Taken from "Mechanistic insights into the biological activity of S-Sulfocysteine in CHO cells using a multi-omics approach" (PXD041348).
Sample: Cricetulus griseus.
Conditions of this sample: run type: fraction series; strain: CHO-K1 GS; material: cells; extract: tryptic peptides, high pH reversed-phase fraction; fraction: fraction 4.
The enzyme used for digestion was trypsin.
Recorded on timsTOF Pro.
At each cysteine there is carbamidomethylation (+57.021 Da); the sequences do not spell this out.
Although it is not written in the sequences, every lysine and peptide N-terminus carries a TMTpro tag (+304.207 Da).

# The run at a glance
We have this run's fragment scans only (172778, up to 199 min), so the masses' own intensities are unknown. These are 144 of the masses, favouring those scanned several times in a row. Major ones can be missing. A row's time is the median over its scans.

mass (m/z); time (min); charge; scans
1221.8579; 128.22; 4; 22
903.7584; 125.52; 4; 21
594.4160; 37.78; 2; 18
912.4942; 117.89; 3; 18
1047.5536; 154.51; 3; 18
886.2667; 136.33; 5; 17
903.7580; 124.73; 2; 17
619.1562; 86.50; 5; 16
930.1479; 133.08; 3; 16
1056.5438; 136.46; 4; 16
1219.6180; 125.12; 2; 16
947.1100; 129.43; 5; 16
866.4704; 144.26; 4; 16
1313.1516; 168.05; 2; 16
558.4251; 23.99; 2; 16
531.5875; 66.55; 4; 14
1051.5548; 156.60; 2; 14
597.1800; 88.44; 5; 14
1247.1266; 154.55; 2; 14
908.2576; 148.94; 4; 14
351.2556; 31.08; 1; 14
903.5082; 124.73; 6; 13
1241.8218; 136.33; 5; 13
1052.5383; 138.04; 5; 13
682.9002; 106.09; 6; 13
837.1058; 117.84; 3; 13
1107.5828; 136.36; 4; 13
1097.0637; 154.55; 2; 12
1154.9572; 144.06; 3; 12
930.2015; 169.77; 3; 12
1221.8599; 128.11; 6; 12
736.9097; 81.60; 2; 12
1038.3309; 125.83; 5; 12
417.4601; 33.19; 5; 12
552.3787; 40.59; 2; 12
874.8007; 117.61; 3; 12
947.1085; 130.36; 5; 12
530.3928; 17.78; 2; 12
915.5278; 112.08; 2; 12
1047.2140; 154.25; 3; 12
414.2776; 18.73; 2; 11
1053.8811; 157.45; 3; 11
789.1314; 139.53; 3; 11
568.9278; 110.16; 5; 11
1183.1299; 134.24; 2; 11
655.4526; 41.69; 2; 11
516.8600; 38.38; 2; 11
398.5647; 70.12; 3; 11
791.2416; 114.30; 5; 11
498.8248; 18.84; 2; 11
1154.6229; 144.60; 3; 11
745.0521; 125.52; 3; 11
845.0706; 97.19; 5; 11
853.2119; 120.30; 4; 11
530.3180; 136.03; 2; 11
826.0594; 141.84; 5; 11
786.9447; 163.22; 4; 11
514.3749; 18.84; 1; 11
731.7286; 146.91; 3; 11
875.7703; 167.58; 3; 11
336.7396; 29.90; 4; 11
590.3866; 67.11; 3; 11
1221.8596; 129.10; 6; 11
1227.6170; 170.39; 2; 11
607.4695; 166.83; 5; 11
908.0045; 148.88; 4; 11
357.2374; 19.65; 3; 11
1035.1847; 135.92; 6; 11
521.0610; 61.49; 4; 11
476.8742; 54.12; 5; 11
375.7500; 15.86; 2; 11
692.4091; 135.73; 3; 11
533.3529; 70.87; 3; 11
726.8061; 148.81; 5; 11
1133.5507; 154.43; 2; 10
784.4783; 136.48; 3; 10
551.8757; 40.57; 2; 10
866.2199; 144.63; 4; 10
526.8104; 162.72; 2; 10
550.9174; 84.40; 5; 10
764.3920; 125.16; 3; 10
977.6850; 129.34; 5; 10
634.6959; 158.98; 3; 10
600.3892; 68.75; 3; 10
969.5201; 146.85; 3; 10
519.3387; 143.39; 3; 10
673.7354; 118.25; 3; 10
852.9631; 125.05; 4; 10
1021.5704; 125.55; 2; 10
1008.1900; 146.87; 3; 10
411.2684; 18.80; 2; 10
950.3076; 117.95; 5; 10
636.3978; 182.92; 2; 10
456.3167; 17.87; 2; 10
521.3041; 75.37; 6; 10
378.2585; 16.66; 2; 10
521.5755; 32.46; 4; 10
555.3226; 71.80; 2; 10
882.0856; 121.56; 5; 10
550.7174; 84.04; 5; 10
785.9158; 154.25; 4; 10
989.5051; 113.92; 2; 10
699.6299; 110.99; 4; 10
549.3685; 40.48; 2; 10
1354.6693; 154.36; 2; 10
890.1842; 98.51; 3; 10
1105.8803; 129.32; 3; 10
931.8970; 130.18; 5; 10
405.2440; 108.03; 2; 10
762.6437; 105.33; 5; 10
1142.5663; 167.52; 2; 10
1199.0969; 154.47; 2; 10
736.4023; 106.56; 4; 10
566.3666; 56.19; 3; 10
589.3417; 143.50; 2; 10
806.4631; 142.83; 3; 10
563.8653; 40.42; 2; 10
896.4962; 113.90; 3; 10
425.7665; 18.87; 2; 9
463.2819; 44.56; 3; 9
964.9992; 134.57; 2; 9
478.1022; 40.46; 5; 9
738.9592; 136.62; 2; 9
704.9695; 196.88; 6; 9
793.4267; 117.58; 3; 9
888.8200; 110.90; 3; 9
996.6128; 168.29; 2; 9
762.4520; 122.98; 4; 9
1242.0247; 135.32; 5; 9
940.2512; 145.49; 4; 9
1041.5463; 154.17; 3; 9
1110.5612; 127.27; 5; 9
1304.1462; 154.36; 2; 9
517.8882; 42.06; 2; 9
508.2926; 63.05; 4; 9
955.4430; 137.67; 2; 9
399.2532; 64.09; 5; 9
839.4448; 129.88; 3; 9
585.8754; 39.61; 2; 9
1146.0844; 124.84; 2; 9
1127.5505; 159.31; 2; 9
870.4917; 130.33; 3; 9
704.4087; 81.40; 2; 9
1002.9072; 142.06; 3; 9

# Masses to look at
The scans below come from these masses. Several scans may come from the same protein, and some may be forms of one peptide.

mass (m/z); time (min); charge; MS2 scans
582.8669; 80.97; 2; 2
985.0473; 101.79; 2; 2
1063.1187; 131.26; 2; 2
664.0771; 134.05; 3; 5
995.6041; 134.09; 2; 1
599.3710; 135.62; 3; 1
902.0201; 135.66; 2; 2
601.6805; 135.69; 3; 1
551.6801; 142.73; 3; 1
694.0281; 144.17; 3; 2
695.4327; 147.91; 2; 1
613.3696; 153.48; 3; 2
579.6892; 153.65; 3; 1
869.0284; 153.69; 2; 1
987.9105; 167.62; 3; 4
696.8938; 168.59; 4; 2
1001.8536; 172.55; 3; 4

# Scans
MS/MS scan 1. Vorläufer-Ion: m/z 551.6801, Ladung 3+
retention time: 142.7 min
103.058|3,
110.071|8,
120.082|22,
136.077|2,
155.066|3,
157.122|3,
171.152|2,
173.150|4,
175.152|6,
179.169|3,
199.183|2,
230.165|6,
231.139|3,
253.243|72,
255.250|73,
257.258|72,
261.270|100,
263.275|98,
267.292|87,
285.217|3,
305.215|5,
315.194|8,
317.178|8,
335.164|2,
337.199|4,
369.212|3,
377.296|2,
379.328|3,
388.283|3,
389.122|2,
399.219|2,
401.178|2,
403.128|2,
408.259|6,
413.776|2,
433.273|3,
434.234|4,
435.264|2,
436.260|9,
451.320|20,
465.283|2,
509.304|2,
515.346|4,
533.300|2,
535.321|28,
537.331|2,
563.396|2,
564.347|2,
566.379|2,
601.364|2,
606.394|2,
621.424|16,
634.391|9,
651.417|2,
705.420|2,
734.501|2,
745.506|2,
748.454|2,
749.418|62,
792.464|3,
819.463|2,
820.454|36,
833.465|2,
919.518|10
Top hit: MVVDAVLAVK
Probability correct: 99%
Runners-up: none
From: T-complex protein 1 subunit alpha (TCP1, P18279)
Matched peaks: 451.32 is y1, 621.42 is y3, 734.50 is y4, 436.26 is b1, 535.32 is b2, 634.39 is b3, 749.42 is b4, 820.45 is b5, 919.52 is b6, 408.26 is a1, 606.39 is a3, 792.46 is a5, 305.22 is whole tag

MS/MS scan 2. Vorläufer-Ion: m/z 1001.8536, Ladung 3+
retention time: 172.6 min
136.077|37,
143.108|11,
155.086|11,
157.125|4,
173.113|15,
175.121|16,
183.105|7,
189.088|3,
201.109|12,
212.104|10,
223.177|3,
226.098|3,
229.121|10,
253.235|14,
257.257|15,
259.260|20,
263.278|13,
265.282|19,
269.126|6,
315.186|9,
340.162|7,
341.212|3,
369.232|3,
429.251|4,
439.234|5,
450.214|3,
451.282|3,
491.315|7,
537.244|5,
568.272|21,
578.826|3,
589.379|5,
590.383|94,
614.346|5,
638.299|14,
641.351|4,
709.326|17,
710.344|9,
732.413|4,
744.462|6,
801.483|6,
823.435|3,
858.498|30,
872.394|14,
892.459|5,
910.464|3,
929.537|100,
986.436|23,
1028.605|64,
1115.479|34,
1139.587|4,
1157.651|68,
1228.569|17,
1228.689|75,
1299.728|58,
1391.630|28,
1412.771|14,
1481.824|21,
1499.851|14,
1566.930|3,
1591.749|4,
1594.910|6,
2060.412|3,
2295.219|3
Top hit: SVVPGGGAVEAALSIYLENYATSMGSR
Probability correct: 99%
Runners-up: none
From: T-complex protein 1 subunit alpha (TCP1, P18279)
Matched peaks: 175.12 is y1, 450.21 is y4, 537.24 is y5, 269.13 is y5^2+, 638.30 is y6, 709.33 is y7, 872.39 is y8, 986.44 is y9, 1115.48 is y10, 1228.57 is y11, 1391.63 is y12, 1591.75 is y14, 491.32 is b2, 590.38 is b3, 744.46 is b5, 801.48 is b6, 858.50 is b7, 929.54 is b8, 1028.61 is b9, 1157.65 is b10, 1228.69 is b11, 1299.73 is b12, 1499.85 is b14, 2295.22 is b20, 1481.82 is b14-18, 1594.91 is b15-18, 189.09 is int. TS, 212.10 is int. PGG, 229.12 is int. VE, 340.16 is int. PGGGA, 439.23 is int. PGGGAV, 136.08 is Imm-Y

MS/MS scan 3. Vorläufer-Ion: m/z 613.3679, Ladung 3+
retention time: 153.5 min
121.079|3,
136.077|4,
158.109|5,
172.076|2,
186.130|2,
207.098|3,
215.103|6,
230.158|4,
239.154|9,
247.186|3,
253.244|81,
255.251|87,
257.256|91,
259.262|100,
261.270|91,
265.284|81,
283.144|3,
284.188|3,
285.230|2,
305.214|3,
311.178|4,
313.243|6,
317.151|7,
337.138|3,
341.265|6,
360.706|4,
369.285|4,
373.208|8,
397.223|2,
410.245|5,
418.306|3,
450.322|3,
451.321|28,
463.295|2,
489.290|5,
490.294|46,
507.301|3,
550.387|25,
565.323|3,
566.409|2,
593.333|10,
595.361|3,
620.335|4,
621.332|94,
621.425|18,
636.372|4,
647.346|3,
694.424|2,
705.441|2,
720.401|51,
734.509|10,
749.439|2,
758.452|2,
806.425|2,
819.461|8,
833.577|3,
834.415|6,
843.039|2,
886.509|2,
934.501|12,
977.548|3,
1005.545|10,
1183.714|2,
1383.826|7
Against scan 1, this peptide measures about 185.06 Da heavier. Recurring here: scan 1's y1, y3 and y4. Moved by the same mass: scan 1's b1 to 621.33 (b3 here), b2 to 720.40 (b4 here), b3 to 819.46 (b5 here), b4 to 934.50 (b6 here).
Top hit: ANMVVDAVLAVK
Probability correct: 90%
Runners-up: none
From: T-complex protein 1 subunit alpha (TCP1, P18279)
Matched peaks: 451.32 is y1, 550.39 is y2, 621.43 is y3, 734.51 is y4, 833.58 is y5, 490.29 is b2, 621.33 is b3, 720.40 is b4, 819.46 is b5, 934.50 is b6, 1005.55 is b7, 593.33 is a3, 305.21 is whole tag

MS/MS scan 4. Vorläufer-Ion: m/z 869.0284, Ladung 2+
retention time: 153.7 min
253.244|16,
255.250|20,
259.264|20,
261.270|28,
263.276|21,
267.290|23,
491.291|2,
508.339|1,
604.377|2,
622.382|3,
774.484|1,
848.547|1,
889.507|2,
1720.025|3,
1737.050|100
Top hit: WIGLDLINGK
Probability correct: 90%
Runners-up: none
From: T-complex protein 1 subunit alpha (TCP1, P18279)
Matched peaks: 508.34 is y2, 622.38 is y3, 848.55 is y5, 491.29 is b1, 604.38 is b2, 774.48 is b4, 889.51 is b5, 1737.05 is precursor

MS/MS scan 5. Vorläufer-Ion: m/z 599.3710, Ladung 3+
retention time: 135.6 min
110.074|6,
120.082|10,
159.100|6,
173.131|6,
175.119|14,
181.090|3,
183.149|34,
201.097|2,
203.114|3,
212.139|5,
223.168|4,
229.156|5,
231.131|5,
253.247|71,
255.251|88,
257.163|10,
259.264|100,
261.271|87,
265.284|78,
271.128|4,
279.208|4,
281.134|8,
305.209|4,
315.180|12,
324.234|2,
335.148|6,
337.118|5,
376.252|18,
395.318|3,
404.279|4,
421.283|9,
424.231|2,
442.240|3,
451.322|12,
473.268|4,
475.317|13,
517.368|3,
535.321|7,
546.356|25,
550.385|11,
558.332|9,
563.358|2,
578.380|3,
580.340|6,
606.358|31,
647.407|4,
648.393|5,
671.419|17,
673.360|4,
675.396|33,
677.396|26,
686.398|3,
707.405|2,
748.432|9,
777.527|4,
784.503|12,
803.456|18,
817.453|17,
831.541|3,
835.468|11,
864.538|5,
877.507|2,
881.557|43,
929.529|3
Top hit: VMAAASIANIVK
Probability correct: 90%
Runners-up: none
From: T-complex protein 1 subunit alpha (TCP1, P18279)
Matched peaks: 451.32 is y1, 550.39 is y2, 404.28 is b1, 535.32 is b2, 606.36 is b3, 677.40 is b4, 748.43 is b5, 835.47 is b6, 817.45 is b6-18

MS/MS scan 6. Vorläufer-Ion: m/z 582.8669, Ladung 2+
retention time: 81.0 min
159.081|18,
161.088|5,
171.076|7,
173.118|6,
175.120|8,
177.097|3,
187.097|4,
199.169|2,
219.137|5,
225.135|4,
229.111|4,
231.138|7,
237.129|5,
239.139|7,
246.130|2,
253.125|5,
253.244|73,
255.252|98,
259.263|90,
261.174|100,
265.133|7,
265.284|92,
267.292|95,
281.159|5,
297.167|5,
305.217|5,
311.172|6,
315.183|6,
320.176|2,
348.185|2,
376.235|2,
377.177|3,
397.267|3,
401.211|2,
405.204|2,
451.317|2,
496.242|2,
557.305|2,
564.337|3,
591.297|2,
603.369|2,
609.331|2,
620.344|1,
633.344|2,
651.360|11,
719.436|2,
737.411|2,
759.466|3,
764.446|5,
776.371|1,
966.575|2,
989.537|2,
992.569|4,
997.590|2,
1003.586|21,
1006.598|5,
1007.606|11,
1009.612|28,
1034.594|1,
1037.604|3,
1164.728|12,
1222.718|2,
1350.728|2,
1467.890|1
Top hit: TSASIILR
Probability correct: 90%
Runners-up: none
From: T-complex protein 1 subunit alpha (TCP1, P18279)
Matched peaks: 175.12 is y1, 759.47 is y7, 564.34 is b3, 651.36 is b4, 764.45 is b5, 633.34 is b4-18, 1164.73 is precursor

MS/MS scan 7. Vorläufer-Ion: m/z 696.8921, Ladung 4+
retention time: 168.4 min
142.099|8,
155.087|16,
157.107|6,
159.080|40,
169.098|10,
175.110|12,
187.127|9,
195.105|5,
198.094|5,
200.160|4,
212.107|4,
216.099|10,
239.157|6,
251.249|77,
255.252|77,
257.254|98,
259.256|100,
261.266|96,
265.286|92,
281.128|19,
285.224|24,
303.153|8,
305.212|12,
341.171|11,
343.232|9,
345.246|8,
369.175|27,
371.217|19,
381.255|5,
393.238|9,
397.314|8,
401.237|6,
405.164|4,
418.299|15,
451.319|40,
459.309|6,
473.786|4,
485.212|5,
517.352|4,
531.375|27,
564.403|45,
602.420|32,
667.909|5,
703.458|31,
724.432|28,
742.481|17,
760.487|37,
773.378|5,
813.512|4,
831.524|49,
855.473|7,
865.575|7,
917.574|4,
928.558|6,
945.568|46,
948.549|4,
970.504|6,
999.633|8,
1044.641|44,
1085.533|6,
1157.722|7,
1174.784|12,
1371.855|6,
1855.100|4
Top hit: ILATGANVILTTGGIDDMCLK
Probability correct: 99%
Runners-up: none
From: T-complex protein 1 subunit alpha (TCP1, P18279)
Matched peaks: 451.32 is y1, 564.40 is y2, 724.43 is y3, 855.47 is y4, 970.50 is y5, 1085.53 is y6, 418.30 is b1, 531.38 is b2, 602.42 is b3, 703.46 is b4, 760.49 is b5, 831.52 is b6, 945.57 is b7, 1044.64 is b8, 1157.72 is b9, 1371.86 is b11, 742.48 is b5-18, 813.51 is b6-18, 917.57 is a7, 216.10 is int. TGG, 405.16 is int. MCL, 305.21 is whole tag

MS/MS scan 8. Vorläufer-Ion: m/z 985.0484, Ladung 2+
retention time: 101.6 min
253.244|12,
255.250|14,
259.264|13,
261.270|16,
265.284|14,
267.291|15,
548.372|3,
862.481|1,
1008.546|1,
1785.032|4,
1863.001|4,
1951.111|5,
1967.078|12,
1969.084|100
Top hit: ALNCVVGSQGMPK
Probability correct: 90%
Runners-up: none
From: T-complex protein 1 subunit alpha (TCP1, P18279)
Matched peaks: 548.37 is y2, 1008.55 is y7, 862.48 is b5, 1969.08 is precursor

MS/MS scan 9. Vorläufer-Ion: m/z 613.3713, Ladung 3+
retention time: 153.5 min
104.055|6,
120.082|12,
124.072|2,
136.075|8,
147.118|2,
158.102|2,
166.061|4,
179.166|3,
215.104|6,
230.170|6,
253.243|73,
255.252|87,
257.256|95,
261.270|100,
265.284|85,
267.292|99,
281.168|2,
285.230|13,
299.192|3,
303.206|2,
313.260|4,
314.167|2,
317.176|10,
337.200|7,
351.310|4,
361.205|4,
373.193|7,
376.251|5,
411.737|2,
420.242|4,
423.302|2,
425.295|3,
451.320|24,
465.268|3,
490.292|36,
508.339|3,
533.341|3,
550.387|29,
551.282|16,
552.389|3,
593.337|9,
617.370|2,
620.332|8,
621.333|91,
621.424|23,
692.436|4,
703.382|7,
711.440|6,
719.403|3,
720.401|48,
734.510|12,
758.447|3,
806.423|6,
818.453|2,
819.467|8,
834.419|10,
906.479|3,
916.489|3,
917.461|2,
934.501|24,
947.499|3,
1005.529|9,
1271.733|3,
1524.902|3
Same precursor as scan 3 and at about the same time. Shared peaks include that scan's b4, b5, b6, b7, y1, y2, y3 and y4.
Top hit: ANMVVDAVLAVK
Probability correct: 99%
Runners-up: none
From: T-complex protein 1 subunit alpha (TCP1, P18279)
Matched peaks: 451.32 is y1, 550.39 is y2, 621.42 is y3, 734.51 is y4, 376.25 is b1, 490.29 is b2, 621.33 is b3, 720.40 is b4, 819.47 is b5, 934.50 is b6, 1005.53 is b7, 703.38 is b4-17, 916.49 is b6-18, 917.46 is b6-17, 593.34 is a3, 104.06 is Imm-M

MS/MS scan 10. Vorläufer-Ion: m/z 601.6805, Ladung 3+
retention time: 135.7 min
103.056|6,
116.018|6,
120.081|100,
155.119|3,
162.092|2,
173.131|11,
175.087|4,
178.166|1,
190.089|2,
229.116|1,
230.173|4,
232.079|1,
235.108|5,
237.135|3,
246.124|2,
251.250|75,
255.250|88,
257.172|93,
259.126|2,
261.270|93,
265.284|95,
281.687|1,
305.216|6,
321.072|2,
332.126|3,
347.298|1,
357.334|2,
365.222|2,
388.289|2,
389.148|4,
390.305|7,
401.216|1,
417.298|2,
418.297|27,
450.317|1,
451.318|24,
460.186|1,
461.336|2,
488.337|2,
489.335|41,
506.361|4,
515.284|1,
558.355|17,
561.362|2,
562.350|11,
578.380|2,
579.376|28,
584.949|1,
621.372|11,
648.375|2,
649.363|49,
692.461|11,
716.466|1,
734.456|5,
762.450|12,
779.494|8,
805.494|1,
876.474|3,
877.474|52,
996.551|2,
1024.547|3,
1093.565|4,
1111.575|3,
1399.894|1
Top hit: IACLDFSLQK
Probability correct: 99%
Runners-up: none
From: T-complex protein 1 subunit alpha (TCP1, P18279)
Matched peaks: 451.32 is y1, 579.38 is y2, 692.46 is y3, 779.49 is y4, 418.30 is b1, 489.34 is b2, 649.36 is b3, 762.45 is b4, 877.47 is b5, 1024.55 is b6, 1111.58 is b7, 562.35 is y2-17, 1093.57 is b7-18, 390.31 is a1, 461.34 is a2, 621.37 is a3, 734.46 is a4, 996.55 is a6, 229.12 is int. LD, 235.11 is int. FS, 389.15 is int. CLD, 460.19 is int. ACLD, 120.08 is Imm-F, 305.22 is whole tag

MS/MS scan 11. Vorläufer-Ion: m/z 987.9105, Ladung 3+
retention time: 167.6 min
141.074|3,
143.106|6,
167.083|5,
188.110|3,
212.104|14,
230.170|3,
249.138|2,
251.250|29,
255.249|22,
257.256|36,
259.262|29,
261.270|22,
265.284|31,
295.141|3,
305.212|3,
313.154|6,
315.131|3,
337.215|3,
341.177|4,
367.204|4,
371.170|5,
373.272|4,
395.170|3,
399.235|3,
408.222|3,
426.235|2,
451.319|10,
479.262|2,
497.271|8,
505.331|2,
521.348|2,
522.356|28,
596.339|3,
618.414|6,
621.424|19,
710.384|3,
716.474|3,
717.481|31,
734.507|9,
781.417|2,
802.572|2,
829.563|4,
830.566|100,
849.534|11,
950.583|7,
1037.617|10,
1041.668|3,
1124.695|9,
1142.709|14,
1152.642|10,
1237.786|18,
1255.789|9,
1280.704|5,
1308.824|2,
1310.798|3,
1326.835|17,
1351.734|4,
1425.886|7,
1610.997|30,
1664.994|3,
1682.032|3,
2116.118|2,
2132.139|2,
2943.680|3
Top hit: SLLVIPNTLAVNAAQDSTDLVAK
Probability correct: 99%
Runners-up: none
From: T-complex protein 1 subunit alpha (TCP1, P18279)
Matched peaks: 451.32 is y1, 522.36 is y2, 621.42 is y3, 734.51 is y4, 849.53 is y5, 950.58 is y6, 1037.62 is y7, 1152.64 is y8, 1280.70 is y9, 1351.73 is y10, 2132.14 is y18, 505.33 is b2, 618.41 is b3, 717.48 is b4, 830.57 is b5, 1041.67 is b7, 1142.71 is b8, 1255.79 is b9, 1326.84 is b10, 1425.89 is b11, 1611.00 is b13, 1682.03 is b14, 1124.70 is b8-18, 1237.79 is b9-18, 1308.82 is b10-18, 1664.99 is b14-17, 802.57 is a5, 212.10 is int. PN, 315.13 is int. AQD, 426.24 is int. IPNT, 497.27 is int. PNTLA, 596.34 is int. PNTLAV, 305.21 is whole tag

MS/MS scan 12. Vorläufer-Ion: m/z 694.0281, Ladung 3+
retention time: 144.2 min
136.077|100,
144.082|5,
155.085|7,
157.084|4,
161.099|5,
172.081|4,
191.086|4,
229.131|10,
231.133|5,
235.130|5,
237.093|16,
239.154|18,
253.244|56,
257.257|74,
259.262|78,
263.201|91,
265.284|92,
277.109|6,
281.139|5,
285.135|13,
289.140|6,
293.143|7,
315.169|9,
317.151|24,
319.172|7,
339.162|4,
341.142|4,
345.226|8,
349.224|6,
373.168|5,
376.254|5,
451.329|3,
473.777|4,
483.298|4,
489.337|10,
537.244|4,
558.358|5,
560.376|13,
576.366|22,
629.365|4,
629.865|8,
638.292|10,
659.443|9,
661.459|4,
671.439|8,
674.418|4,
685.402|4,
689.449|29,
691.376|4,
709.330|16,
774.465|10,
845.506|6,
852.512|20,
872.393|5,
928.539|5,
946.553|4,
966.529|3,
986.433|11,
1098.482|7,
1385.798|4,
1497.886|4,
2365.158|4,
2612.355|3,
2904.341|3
Relative to scan 2, the neutral mass is about 923.48 Da lighter. The peaks in common include that scan's y5, y6, y7, y8 and y9. Moved by the same mass: that scan's b12 to 376.25 (b1 here), b14 to 576.37 (b3 here).
Top hit: ALSIYLENYATSMGSR
Probability correct: 99%
Runners-up: none
From: T-complex protein 1 subunit alpha (TCP1, P18279)
Matched peaks: 319.17 is y3, 537.24 is y5, 638.29 is y6, 709.33 is y7, 872.39 is y8, 986.43 is y9, 376.25 is b1, 489.34 is b2, 576.37 is b3, 689.45 is b4, 852.51 is b5, 558.36 is b3-18, 671.44 is b4-18, 661.46 is a4, 136.08 is Imm-Y

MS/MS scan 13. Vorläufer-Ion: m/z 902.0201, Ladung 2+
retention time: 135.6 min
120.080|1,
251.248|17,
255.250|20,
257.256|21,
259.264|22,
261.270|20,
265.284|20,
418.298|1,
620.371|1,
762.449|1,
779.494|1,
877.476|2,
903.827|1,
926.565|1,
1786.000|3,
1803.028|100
The same neutral mass as scan 10, at another charge and at about the same time. Shared peaks include scan 10's b1, b4, b5 and y4.
Top hit: IACLDFSLQK
Probability correct: 90%
Runners-up: none
From: T-complex protein 1 subunit alpha (TCP1, P18279)
Matched peaks: 779.49 is y4, 926.57 is y5, 418.30 is b1, 762.45 is b4, 877.48 is b5, 1803.03 is precursor, 120.08 is Imm-F

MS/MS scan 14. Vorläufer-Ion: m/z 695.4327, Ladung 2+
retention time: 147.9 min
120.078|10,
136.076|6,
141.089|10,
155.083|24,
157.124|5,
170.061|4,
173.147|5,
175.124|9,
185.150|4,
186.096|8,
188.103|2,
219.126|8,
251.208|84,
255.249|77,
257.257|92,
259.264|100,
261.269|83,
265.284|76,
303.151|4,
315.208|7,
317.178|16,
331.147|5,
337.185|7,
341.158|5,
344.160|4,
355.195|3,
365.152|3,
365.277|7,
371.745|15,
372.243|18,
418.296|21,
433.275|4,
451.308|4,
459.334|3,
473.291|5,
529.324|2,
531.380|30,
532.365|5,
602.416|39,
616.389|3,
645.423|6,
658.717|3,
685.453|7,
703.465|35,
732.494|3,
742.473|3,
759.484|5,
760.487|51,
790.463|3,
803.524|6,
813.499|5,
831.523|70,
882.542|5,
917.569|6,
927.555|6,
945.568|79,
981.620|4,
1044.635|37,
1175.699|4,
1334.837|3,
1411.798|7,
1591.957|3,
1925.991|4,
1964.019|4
Compared with scan 7, this peptide measures about 1394.69 Da lighter. Recurring here: that scan's b1, b2, b3, b4, b5, b6, b7 and b8.
Top hit: ILATGANVILT
Probability correct: 99%
Runners-up: none
From: T-complex protein 1 subunit alpha (TCP1, P18279)
Matched peaks: 418.30 is b1, 531.38 is b2, 602.42 is b3, 703.47 is b4, 760.49 is b5, 831.52 is b6, 945.57 is b7, 1044.64 is b8, 685.45 is b4-18, 742.47 is b5-18, 927.56 is b7-18, 732.49 is a5, 803.52 is a6, 917.57 is a7

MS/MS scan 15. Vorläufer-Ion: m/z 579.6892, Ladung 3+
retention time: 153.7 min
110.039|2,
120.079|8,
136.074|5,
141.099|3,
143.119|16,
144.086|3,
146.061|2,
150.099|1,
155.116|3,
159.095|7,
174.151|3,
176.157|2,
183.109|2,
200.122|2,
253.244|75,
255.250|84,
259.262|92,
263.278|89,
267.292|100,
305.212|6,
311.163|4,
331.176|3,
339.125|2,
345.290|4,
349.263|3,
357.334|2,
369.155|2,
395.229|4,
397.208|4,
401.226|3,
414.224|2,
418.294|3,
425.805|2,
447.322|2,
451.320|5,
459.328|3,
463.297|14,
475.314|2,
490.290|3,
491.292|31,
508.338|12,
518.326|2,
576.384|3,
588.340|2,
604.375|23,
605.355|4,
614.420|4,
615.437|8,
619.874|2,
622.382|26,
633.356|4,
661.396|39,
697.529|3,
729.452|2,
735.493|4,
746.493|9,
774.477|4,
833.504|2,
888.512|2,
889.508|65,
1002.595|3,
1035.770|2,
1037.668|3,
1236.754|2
Same neutral mass as scan 4, in a different charge state and at about the same time. Recurring here: scan 4's b1, b2, b4, b5, y2 and y3.
Top hit: WIGLDLINGK
Probability correct: 99%
Runners-up: none
From: T-complex protein 1 subunit alpha (TCP1, P18279)
Matched peaks: 451.32 is y1, 508.34 is y2, 622.38 is y3, 491.29 is b1, 604.38 is b2, 661.40 is b3, 774.48 is b4, 889.51 is b5, 1002.60 is b6, 605.36 is y3-17, 463.30 is a1, 576.38 is a2, 305.21 is whole tag

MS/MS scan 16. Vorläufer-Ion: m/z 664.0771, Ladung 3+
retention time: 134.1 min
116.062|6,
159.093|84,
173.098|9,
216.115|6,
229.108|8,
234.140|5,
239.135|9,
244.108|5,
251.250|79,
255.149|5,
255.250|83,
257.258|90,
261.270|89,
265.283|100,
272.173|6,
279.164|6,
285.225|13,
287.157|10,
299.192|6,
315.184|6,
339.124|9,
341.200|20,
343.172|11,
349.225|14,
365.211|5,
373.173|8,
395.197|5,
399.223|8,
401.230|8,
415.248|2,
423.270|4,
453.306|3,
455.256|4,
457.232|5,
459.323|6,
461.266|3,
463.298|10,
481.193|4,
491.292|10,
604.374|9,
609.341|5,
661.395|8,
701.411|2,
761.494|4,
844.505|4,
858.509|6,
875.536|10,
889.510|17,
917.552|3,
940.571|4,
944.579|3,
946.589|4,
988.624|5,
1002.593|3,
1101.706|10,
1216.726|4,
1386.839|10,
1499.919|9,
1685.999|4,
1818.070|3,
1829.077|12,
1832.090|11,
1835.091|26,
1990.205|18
Compared with scan 15, the neutral mass is about 253.16 Da heavier. Shared peaks include scan 15's b1, b2, b3, b5 and b6. Moved by the same mass: scan 15's y2 to 761.49 (y4 here), y3 to 875.54 (y5 here).
Top hit: WIGLDLINGKPR
Probability correct: 99%
Runners-up: none
From: T-complex protein 1 subunit alpha (TCP1, P18279)
Matched peaks: 272.17 is y2, 761.49 is y4, 875.54 is y5, 988.62 is y6, 1101.71 is y7, 1216.73 is y8, 1386.84 is y10, 1499.92 is y11, 491.29 is b1, 604.37 is b2, 661.40 is b3, 889.51 is b5, 1002.59 is b6, 858.51 is y5-17, 463.30 is a1, 1990.21 is precursor, 399.22 is int. IGLD, 159.09 is Imm-W

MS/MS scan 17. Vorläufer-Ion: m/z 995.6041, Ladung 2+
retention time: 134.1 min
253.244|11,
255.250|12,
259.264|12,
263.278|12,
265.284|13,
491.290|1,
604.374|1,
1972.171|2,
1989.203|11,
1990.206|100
Top hit: WIGLDLINGKPR
Probability correct: 60%
Runners-up: none
From: T-complex protein 1 subunit alpha (TCP1, P18279), if the peptide is right
Matched peaks: 491.29 is b1, 604.37 is b2, 1990.21 is precursor

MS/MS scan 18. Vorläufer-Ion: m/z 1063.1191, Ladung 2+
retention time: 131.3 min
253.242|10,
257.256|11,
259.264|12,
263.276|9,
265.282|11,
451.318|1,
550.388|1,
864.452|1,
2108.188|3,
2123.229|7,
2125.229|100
Against scan 5, the neutral mass is about 329.13 Da heavier. Shared peaks include scan 5's y1 and y2. Moved by the same mass: that scan's b2 to 864.45 (b5 here).
Top hit: SQNVMAAASIANIVK
Probability correct: 60%
Runners-up: none
From: T-complex protein 1 subunit alpha (TCP1, P18279), if the peptide is right
Matched peaks: 451.32 is y1, 550.39 is y2, 864.45 is b5, 2125.23 is precursor

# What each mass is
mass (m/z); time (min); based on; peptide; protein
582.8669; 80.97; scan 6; TSASIILR; TCP1
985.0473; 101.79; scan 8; ALNCVVGSQGMPK; TCP1
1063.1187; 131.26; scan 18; SQNVMAAASIANIVK (uncertain); TCP1, if the peptide is right
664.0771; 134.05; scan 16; WIGLDLINGKPR; TCP1
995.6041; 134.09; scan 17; WIGLDLINGKPR (uncertain); TCP1, if the peptide is right
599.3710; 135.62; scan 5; VMAAASIANIVK; TCP1
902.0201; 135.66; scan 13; IACLDFSLQK; TCP1
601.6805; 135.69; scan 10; IACLDFSLQK; TCP1
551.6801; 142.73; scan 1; MVVDAVLAVK; TCP1
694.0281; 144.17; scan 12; ALSIYLENYATSMGSR; TCP1
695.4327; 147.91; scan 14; ILATGANVILT; TCP1
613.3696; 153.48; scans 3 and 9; ANMVVDAVLAVK; TCP1
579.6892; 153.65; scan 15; WIGLDLINGK; TCP1
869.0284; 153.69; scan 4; WIGLDLINGK; TCP1
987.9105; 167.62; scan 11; SLLVIPNTLAVNAAQDSTDLVAK; TCP1
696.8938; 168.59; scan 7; ILATGANVILTTGGIDDMCLK; TCP1
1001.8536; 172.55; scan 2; SVVPGGGAVEAALSIYLENYATSMGSR; TCP1

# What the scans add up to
- Scans 1, 2, 3, 4, 5, 6, 7, 8, 9, 10, 11, 12, 13, 14, 15 and 16: 13 peptides of T-complex protein 1 subunit alpha (TCP1, P18279). These scans cover residues 22-33, 169-180, 215-227, 234-243, 278-298, 371-378, 407-433, 444-466 and 485-496 of its 556 residues. Scans 17 and 18 may belong here too.